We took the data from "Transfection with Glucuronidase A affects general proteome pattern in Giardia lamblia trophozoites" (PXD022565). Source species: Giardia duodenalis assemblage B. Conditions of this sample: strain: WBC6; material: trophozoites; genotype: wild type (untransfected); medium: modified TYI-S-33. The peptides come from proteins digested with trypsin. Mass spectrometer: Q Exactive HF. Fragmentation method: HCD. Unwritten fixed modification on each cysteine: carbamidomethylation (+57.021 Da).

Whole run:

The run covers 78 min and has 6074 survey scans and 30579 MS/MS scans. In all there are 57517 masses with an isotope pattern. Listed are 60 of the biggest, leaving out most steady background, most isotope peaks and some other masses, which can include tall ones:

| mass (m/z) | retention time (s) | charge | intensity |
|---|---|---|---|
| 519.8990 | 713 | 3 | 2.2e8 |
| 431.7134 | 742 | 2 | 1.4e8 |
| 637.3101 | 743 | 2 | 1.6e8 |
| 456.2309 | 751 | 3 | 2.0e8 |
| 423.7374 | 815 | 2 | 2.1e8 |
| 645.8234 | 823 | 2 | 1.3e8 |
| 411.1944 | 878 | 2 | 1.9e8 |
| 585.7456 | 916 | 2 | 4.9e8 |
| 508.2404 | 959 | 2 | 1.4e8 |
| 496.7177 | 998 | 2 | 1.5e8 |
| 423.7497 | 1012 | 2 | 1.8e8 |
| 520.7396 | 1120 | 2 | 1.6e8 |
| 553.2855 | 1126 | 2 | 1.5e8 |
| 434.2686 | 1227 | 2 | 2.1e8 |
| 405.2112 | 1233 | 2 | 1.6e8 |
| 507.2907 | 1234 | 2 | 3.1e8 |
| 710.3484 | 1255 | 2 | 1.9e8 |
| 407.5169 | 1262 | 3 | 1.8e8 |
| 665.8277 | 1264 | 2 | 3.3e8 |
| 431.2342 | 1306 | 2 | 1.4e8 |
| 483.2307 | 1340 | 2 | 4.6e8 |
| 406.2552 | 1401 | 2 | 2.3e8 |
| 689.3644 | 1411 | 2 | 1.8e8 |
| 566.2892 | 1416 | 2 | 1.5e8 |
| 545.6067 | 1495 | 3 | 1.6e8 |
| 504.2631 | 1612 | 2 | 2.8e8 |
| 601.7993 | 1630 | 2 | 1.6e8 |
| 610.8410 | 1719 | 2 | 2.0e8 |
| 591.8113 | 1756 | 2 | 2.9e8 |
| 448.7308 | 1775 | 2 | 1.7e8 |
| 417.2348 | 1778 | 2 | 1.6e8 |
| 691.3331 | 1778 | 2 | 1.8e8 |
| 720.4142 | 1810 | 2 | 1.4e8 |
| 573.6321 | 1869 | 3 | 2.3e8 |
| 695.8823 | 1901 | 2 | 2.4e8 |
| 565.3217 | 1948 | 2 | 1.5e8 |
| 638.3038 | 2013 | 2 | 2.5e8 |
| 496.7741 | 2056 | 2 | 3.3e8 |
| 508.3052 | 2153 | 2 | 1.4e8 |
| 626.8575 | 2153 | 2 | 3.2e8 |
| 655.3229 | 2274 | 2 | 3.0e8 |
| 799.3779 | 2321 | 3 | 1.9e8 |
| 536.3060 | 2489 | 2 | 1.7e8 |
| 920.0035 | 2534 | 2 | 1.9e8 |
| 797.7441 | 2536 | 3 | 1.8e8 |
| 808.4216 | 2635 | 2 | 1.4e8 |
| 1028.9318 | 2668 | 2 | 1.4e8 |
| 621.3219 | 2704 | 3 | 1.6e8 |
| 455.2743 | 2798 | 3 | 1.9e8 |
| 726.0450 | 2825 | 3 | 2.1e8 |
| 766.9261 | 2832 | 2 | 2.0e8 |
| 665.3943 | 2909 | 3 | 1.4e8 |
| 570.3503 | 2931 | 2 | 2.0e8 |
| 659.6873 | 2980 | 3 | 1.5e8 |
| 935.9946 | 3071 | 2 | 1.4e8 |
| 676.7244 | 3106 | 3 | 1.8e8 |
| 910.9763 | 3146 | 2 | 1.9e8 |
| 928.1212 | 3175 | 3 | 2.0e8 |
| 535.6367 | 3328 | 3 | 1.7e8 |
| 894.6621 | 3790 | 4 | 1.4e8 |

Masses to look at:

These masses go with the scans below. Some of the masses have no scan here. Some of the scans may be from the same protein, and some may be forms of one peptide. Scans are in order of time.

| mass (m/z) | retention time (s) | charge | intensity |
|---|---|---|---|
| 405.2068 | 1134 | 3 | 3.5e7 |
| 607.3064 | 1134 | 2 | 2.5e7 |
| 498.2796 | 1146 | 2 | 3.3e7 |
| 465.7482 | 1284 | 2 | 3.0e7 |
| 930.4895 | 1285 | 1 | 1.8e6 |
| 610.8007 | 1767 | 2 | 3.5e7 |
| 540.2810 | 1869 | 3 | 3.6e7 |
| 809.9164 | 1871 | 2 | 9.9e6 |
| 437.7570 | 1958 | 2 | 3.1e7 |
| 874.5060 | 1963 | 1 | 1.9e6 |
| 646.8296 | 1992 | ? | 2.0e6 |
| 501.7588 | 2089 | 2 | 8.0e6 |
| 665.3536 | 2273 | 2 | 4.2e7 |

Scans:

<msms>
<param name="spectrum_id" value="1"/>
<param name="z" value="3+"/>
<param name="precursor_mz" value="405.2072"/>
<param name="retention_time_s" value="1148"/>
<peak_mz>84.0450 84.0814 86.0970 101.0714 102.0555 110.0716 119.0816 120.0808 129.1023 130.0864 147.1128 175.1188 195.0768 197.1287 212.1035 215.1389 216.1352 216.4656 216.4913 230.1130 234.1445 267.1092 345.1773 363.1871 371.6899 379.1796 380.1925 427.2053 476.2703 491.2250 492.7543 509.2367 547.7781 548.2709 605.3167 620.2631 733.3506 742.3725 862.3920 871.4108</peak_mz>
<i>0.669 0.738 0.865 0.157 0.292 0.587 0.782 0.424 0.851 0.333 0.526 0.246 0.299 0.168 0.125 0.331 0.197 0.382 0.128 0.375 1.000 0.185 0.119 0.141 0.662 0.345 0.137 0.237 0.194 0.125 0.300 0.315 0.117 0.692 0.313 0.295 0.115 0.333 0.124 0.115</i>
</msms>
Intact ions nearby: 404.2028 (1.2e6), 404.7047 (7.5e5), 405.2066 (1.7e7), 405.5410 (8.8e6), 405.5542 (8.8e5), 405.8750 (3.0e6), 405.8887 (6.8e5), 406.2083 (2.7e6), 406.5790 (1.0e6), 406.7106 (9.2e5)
Peaks accounted for: 147.1128 [y1], 234.1445 [y2], 363.1871 [y3], 476.2703 [y4], 605.3167 [y5], 742.3725 [y6], 371.6899 [y6(2+)], 871.4108 [y7], 492.7543 [y8(2+)], 230.1130 [b2], 129.1023 [y1-18], 130.0864 [y1-17], 216.1352 [y2-18], 345.1773 [y3-18], 427.2053 [y7-18(2+)], 547.7781 [y9-18(2+)], 548.2709 [y9-17(2+)], 212.1035 [b2-18], 267.1092 [internal EH], 380.1925 [internal LEH], 509.2367 [internal LEHE], 84.0450 [immonium E-18], 84.0814 [immonium K-17], 86.0970 [immonium L/I], 101.0714 [immonium Q], 102.0555 [immonium E], 110.0716 [immonium H]
Possible sequences: {"TQLEHELESK": "99%"}
Source protein: Axoneme-associated protein GASP-180 (QR46_0643, A0A132NZ22)

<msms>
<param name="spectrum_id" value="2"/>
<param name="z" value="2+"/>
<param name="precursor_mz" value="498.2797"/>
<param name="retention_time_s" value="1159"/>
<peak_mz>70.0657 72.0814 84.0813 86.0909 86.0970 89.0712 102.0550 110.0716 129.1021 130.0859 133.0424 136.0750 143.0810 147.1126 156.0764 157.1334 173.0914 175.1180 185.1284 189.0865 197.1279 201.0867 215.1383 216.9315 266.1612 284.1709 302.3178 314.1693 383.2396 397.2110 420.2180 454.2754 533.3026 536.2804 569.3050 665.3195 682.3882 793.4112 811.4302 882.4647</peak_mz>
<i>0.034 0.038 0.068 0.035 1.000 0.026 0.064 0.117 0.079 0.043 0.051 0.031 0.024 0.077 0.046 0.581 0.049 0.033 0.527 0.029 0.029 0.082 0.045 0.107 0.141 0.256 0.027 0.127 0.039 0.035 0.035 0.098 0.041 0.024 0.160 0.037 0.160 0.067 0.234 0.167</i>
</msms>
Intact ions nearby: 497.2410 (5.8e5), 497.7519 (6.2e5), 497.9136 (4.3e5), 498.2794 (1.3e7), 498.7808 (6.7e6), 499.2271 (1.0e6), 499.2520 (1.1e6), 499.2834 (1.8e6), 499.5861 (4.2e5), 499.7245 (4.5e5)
Peaks accounted for: 147.1126 [y1], 284.1709 [y2], 383.2396 [y3], 454.2754 [y4], 569.3050 [y5], 682.3882 [y6], 811.4302 [y7], 882.4647 [y8], 185.1284 [b2], 314.1693 [b3], 129.1021 [y1-18], 130.0859 [y1-17], 266.1612 [y2-18], 793.4112 [y7-18], 397.2110 [y7-18(2+)], 157.1334 [a2], 173.0914 [internal AE-28], 201.0867 [internal AE], 72.0814 [immonium V], 84.0813 [immonium K-17], 86.0970 [immonium L/I], 102.0550 [immonium E], 110.0716 [immonium H]
Possible sequences: {"LAEIDAVHK": "99%"}
Source protein: Axoneme-associated protein GASP-180 (QR46_0643, A0A132NZ22)

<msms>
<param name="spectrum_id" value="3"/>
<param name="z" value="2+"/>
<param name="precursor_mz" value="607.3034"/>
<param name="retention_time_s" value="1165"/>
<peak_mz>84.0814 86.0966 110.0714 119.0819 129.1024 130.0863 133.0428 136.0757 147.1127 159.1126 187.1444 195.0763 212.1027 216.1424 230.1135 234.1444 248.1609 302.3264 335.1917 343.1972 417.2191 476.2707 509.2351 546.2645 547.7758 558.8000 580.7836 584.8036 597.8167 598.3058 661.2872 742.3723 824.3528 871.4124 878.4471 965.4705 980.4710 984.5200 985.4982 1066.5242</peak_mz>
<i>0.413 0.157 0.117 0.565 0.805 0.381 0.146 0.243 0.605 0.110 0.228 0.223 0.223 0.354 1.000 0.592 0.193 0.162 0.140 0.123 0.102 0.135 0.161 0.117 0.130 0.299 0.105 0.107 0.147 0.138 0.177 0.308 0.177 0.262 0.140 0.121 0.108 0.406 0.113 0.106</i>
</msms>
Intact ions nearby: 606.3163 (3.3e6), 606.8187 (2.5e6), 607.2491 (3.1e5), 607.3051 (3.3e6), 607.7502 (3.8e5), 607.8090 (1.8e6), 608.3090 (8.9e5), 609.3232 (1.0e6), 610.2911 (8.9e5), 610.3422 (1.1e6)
Same neutral mass as scan 1, at another charge and at about the same time. The peaks in common include scan 1's b2, y1, y2, y4, y6 and y7.
Peaks accounted for: 147.1127 [y1], 234.1444 [y2], 476.2707 [y4], 742.3723 [y6], 871.4124 [y7], 230.1135 [b2], 343.1972 [b3], 980.4710 [b8], 129.1024 [y1-18], 130.0863 [y1-17], 547.7758 [y9-18(2+)], 212.1027 [b2-18], 598.3058 [parent-18(2+)], 509.2351 [internal LEHE], 84.0814 [immonium K-17], 86.0966 [immonium L/I], 110.0714 [immonium H]
Possible sequences: {"TQLEHELESK": "90%"}
Source protein: Axoneme-associated protein GASP-180 (QR46_0643, A0A132NZ22)

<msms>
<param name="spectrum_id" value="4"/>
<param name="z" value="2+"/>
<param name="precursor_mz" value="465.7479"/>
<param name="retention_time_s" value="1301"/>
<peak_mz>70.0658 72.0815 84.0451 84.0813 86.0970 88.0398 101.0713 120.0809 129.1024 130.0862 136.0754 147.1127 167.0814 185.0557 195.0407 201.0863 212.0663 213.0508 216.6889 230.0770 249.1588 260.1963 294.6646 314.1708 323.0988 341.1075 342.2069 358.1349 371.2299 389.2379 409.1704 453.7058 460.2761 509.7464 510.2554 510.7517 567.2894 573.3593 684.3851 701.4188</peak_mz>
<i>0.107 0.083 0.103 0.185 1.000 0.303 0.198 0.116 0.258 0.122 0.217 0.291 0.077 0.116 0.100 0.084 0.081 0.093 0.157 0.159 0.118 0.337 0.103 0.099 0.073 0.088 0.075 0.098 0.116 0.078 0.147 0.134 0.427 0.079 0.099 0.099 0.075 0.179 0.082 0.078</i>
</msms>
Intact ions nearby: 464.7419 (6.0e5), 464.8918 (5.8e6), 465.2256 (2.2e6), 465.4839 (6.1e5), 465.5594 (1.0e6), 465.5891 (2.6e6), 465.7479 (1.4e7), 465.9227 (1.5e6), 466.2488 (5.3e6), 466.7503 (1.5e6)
Peaks accounted for: 147.1127 [y1], 260.1963 [y2], 389.2379 [y3], 460.2761 [y4], 573.3593 [y5], 701.4188 [y6], 230.0770 [b2], 358.1349 [b3], 129.1024 [y1-18], 130.0862 [y1-17], 371.2299 [y3-18], 684.3851 [y6-17], 342.2069 [y6-18(2+)], 212.0663 [b2-18], 213.0508 [b2-17], 341.1075 [b3-17], 88.0398 [a1], 201.0863 [internal AE], 314.1708 [internal IAE], 84.0451 [immonium E-18], 84.0813 [immonium K-17], 86.0970 [immonium L/I], 101.0713 [immonium Q]
Possible sequences: {"DNQIAELK": "99%"}
Source protein: Axoneme-associated protein GASP-180 (QR46_0643, A0A132NZ22)

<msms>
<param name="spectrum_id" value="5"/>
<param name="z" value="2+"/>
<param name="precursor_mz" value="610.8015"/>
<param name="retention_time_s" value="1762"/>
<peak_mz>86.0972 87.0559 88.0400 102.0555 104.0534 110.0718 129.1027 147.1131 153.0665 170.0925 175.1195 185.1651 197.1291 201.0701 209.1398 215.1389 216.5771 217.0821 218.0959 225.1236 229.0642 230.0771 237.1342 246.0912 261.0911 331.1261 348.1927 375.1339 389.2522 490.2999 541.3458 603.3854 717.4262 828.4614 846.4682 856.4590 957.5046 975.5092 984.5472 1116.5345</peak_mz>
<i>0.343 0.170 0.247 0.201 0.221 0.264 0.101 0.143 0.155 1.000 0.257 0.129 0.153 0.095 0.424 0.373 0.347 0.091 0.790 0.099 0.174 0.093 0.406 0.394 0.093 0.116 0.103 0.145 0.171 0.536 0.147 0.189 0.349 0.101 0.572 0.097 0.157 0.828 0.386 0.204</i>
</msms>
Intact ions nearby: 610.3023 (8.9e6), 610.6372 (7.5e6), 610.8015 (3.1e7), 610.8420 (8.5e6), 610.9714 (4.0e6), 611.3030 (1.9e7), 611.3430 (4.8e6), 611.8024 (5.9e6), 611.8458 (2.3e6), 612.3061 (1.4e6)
Peaks accounted for: 175.1195 [y1], 389.2522 [y3], 490.2999 [y4], 603.3854 [y5], 717.4262 [y6], 846.4682 [y7], 975.5092 [y8], 246.0912 [b2], 375.1339 [b3], 828.4614 [y7-18], 957.5046 [y8-18], 229.0642 [b2-17], 87.0559 [a1], 218.0959 [a2], 197.1291 [internal IT-18], 215.1389 [internal IT], 261.0911 [internal ME], 86.0972 [immonium L/I], 102.0555 [immonium E], 104.0534 [immonium M]
Possible sequences: {"NMEENITTLR": "99%"}
Source protein: Axoneme-associated protein GASP-180 (QR46_0643, A0A132NZ22)

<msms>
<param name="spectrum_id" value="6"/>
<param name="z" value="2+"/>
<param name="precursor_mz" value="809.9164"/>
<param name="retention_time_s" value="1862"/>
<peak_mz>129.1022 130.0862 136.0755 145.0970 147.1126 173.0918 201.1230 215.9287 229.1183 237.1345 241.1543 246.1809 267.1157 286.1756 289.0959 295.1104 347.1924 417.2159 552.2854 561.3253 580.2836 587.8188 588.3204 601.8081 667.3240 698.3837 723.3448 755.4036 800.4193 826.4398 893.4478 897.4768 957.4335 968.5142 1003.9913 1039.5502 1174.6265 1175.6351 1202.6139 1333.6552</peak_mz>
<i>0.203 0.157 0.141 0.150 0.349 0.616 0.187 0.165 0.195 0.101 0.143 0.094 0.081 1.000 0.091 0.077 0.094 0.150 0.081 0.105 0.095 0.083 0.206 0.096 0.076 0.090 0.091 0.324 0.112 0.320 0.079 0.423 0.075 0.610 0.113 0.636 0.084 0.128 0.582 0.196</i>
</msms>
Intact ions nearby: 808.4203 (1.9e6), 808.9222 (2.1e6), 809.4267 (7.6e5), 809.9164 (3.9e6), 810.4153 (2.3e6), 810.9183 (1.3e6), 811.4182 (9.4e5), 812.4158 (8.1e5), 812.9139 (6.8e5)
Peaks accounted for: 147.1126 [y1], 246.1809 [y2], 561.3253 [y5], 698.3837 [y6], 755.4036 [y7], 826.4398 [y8], 897.4768 [y9], 968.5142 [y10], 1039.5502 [y11], 1202.6139 [y12], 601.8081 [y12(2+)], 1333.6552 [y13], 173.0918 [b2], 286.1756 [b3], 417.2159 [b4], 580.2836 [b5], 129.1022 [y1-18], 130.0862 [y1-17], 145.0970 [a2], 552.2854 [a5], 267.1157 [internal MY-28], 295.1104 [internal MY], 136.0755 [immonium Y]
Possible sequences: {"TALMYAAAAGHTDVVK": "99%"}
Source protein: Axoneme-associated protein GASP-180 (QR46_0643, A0A132NZ22)

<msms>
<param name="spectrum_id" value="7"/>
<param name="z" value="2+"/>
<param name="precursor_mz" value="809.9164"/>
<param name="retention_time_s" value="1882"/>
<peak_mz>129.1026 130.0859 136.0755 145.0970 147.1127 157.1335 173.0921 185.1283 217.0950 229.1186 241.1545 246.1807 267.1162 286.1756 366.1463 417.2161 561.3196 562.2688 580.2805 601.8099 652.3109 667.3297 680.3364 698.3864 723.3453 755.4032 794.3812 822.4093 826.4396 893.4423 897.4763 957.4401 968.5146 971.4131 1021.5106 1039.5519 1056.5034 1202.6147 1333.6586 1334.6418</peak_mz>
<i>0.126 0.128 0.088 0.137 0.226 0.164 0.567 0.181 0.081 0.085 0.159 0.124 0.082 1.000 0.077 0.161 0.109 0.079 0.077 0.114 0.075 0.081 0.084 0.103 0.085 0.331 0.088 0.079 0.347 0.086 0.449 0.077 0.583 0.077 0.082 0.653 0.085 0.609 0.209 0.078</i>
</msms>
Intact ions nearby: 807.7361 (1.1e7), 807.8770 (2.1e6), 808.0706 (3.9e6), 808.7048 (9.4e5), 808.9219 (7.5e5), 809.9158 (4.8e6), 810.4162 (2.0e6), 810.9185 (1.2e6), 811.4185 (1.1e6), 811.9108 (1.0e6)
Same precursor as scan 6 and at about the same time. Recurring here: that scan's y7, y8, y9, y10, y11, y12, y12(2+) and y13.
Peaks accounted for: 147.1127 [y1], 246.1807 [y2], 561.3196 [y5], 698.3864 [y6], 755.4032 [y7], 826.4396 [y8], 897.4763 [y9], 968.5146 [y10], 1039.5519 [y11], 1202.6147 [y12], 601.8099 [y12(2+)], 1333.6586 [y13], 667.3297 [y13(2+)], 173.0921 [b2], 286.1756 [b3], 417.2161 [b4], 580.2805 [b5], 129.1026 [y1-18], 130.0859 [y1-17], 562.2688 [b5-18], 145.0970 [a2], 157.1335 [internal AL-28], 185.1283 [internal AL], 366.1463 [internal MYA], 136.0755 [immonium Y]
Possible sequences: {"TALMYAAAAGHTDVVK": "99%"}
Source protein: Axoneme-associated protein GASP-180 (QR46_0643, A0A132NZ22)

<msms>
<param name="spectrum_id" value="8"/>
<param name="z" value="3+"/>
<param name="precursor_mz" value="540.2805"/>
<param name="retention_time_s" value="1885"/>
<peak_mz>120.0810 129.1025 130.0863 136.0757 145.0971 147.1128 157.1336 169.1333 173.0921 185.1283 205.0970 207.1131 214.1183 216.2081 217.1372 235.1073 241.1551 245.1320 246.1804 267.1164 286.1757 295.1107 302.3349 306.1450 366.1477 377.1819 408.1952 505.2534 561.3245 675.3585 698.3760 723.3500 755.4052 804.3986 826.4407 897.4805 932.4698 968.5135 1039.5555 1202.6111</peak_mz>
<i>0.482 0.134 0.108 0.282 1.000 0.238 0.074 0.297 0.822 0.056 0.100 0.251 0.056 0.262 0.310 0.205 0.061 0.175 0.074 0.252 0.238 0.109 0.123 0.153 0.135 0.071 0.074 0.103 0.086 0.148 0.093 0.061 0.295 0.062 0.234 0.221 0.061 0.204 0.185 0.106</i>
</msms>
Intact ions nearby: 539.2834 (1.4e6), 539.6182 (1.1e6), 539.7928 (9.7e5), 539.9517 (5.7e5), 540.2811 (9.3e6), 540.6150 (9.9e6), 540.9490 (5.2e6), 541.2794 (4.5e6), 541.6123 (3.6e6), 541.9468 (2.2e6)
Same neutral mass as scan 6, in a different charge state and at about the same time. The peaks in common include that scan's y5, y6, y7, y8, y9, y10, y11 and y12.
Peaks accounted for: 147.1128 [y1], 246.1804 [y2], 561.3245 [y5], 698.3760 [y6], 755.4052 [y7], 826.4407 [y8], 897.4805 [y9], 968.5135 [y10], 1039.5555 [y11], 1202.6111 [y12], 173.0921 [b2], 286.1757 [b3], 129.1025 [y1-18], 130.0863 [y1-17], 145.0971 [a2], 157.1336 [internal AL-28], 185.1283 [internal AL], 207.1131 [internal YA-28], 214.1183 [internal AAA], 217.1372 [internal LM-28], 235.1073 [internal YA], 245.1320 [internal LM], 267.1164 [internal MY-28], 295.1107 [internal MY], 306.1450 [internal YAA], 366.1477 [internal MYA], 377.1819 [internal YAAA], 408.1952 [internal LMY], 136.0757 [immonium Y]
Possible sequences: {"TALMYAAAAGHTDVVK": "99%"}
Source protein: Axoneme-associated protein GASP-180 (QR46_0643, A0A132NZ22)

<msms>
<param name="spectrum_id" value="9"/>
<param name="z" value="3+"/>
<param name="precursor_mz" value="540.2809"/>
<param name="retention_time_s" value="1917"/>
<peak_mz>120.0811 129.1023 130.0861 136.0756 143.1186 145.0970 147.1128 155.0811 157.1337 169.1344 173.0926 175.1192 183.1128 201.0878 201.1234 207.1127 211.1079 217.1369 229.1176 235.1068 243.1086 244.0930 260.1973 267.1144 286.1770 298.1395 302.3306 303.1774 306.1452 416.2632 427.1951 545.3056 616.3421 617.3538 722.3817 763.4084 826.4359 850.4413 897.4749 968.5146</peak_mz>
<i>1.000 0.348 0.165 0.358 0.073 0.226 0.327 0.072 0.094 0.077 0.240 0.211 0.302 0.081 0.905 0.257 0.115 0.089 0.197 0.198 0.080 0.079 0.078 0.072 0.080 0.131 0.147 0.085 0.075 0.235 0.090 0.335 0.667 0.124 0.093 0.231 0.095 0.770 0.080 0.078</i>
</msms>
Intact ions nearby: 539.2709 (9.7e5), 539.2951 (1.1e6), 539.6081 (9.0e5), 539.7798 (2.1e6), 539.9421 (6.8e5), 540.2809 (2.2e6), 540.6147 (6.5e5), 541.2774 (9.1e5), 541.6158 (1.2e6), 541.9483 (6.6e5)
Same precursor as scan 8. The peaks in common include that scan's b2, b3, y1, y8, y9 and y10.
Peaks accounted for: 147.1128 [y1], 826.4359 [y8], 897.4749 [y9], 968.5146 [y10], 173.0926 [b2], 286.1770 [b3], 129.1023 [y1-18], 130.0861 [y1-17], 155.0811 [b2-18], 145.0970 [a2], 136.0756 [immonium Y]
Possible sequences: {"TALMYAAAAGHTDVVK": "90%"}
Source protein: Axoneme-associated protein GASP-180 (QR46_0643, A0A132NZ22)

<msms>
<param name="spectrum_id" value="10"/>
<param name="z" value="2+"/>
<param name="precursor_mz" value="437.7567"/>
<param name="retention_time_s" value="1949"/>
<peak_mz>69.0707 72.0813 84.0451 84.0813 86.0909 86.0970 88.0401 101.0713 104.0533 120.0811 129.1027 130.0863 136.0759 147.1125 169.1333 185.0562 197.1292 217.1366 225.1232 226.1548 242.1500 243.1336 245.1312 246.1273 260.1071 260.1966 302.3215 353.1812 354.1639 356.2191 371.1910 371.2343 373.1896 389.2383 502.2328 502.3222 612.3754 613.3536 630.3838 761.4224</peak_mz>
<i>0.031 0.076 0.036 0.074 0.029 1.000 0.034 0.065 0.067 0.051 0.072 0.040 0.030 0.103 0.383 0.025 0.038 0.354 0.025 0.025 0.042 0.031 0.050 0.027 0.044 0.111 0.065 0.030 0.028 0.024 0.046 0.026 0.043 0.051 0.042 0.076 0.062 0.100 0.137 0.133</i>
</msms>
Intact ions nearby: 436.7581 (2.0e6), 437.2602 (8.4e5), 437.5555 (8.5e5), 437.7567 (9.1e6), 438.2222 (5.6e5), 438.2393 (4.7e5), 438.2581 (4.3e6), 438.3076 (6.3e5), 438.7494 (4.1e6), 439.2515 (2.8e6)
Peaks accounted for: 147.1125 [y1], 260.1966 [y2], 389.2383 [y3], 502.3222 [y4], 630.3838 [y5], 761.4224 [y6], 245.1312 [b2], 373.1896 [b3], 129.1027 [y1-18], 130.0863 [y1-17], 612.3754 [y5-18], 613.3536 [y5-17], 217.1366 [a2], 225.1232 [internal LE-18], 242.1500 [internal QL], 243.1336 [internal LE], 260.1071 [internal MQ], 353.1812 [internal QLE-18], 356.2191 [internal LEL], 371.1910 [internal QLE], 502.2328 [internal MQLE], 84.0451 [immonium E-18], 84.0813 [immonium K-17], 86.0970 [immonium L/I], 101.0713 [immonium Q], 104.0533 [immonium M]
Possible sequences: {"IMQLELK": "99%"}
Source protein: Axoneme-associated protein GASP-180 (QR46_0643, A0A132NZ22)

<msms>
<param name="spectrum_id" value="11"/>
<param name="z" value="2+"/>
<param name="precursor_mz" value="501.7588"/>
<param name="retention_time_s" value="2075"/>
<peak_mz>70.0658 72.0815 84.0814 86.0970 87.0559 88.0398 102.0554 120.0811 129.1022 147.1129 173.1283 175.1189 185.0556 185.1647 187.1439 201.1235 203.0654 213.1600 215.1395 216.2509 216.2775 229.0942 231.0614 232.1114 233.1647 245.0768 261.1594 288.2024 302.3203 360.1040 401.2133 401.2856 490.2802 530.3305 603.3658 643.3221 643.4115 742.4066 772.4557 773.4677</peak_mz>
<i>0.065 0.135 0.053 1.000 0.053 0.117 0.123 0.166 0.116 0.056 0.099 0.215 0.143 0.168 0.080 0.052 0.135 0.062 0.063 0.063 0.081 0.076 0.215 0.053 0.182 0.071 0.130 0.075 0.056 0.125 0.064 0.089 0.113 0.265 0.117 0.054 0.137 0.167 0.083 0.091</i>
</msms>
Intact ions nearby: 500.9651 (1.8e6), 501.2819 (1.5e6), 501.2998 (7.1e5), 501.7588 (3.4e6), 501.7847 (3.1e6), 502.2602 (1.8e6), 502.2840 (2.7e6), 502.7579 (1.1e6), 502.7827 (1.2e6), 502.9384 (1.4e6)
Peaks accounted for: 175.1189 [y1], 288.2024 [y2], 401.2856 [y3], 530.3305 [y4], 643.4115 [y5], 772.4557 [y6], 231.0614 [b2], 360.1040 [b3], 88.0398 [a1], 203.0654 [a2], 245.0768 [internal DE], 86.0970 [immonium L/I], 102.0554 [immonium E]
Possible sequences: {"DDEIELLR": "99%"}
Source protein: Axoneme-associated protein GASP-180 (QR46_0643, A0A132NZ22)

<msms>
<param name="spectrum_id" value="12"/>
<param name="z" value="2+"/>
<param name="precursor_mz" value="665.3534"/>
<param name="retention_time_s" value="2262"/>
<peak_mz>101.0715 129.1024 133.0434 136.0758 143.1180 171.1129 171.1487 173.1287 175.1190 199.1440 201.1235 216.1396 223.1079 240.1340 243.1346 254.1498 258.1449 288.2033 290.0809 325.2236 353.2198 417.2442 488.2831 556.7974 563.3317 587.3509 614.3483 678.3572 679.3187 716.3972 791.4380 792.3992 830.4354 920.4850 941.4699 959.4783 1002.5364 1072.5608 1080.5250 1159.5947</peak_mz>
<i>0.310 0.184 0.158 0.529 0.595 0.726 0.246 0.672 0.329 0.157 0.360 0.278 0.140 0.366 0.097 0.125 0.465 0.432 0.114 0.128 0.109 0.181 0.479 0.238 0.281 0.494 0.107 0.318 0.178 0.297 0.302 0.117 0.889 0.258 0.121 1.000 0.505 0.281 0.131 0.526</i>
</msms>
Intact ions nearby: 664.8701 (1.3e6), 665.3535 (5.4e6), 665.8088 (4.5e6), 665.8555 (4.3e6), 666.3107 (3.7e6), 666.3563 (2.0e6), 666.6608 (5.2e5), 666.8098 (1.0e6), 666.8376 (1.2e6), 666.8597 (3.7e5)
Peaks accounted for: 175.1190 [y1], 288.2033 [y2], 417.2442 [y3], 488.2831 [y4], 587.3509 [y5], 716.3972 [y6], 830.4354 [y7], 959.4783 [y8], 1072.5608 [y9], 1159.5947 [y10], 171.1129 [b2], 258.1449 [b3], 941.4699 [y8-18], 240.1340 [b3-18], 353.2198 [b4-18], 143.1180 [a2], 173.1287 [internal SL-28], 201.1235 [internal SL], 243.1346 [internal LE]
Possible sequences: {"VASLENEVAELR": "99%"}
Source protein: Axoneme-associated protein GASP-180 (QR46_0643, A0A132NZ22)
Looks chimeric with: YSCELDGFIAR (2+, m/z 665.81): 563.3317 [y5], 678.3572 [y6], 791.4380 [y7], 920.4850 [y8]

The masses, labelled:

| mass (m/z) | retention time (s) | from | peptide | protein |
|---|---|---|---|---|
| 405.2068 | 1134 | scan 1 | TQLEHELESK | Axoneme-associated protein GASP-180 (A0A132NZ22) |
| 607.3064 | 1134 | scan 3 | TQLEHELESK | Axoneme-associated protein GASP-180 (A0A132NZ22) |
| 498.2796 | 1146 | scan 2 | LAEIDAVHK | Axoneme-associated protein GASP-180 (A0A132NZ22) |
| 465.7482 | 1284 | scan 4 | DNQIAELK | Axoneme-associated protein GASP-180 (A0A132NZ22) |
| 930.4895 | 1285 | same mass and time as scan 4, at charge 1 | DNQIAELK | Axoneme-associated protein GASP-180 (A0A132NZ22) |
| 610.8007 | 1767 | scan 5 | NMEENITTLR | Axoneme-associated protein GASP-180 (A0A132NZ22) |
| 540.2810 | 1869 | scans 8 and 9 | TALMYAAAAGHTDVVK | Axoneme-associated protein GASP-180 (A0A132NZ22) |
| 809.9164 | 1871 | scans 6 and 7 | TALMYAAAAGHTDVVK | Axoneme-associated protein GASP-180 (A0A132NZ22) |
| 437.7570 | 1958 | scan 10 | IMQLELK | Axoneme-associated protein GASP-180 (A0A132NZ22) |
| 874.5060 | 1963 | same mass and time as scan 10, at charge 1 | IMQLELK | Axoneme-associated protein GASP-180 (A0A132NZ22) |
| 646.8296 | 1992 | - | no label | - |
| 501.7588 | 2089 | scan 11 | DDEIELLR | Axoneme-associated protein GASP-180 (A0A132NZ22) |
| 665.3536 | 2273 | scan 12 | VASLENEVAELR | Axoneme-associated protein GASP-180 (A0A132NZ22) |

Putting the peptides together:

- Scans 1, 2, 3, 4, 5, 6, 7, 8, 9, 10, 11 and 12: 8 peptides of Axoneme-associated protein GASP-180 (QR46_0643, A0A132NZ22). These scans cover residues 134-149, 240-256, 280-289, 563-570, 662-669, 1183-1194 and 1201-1209 of its 1650 residues.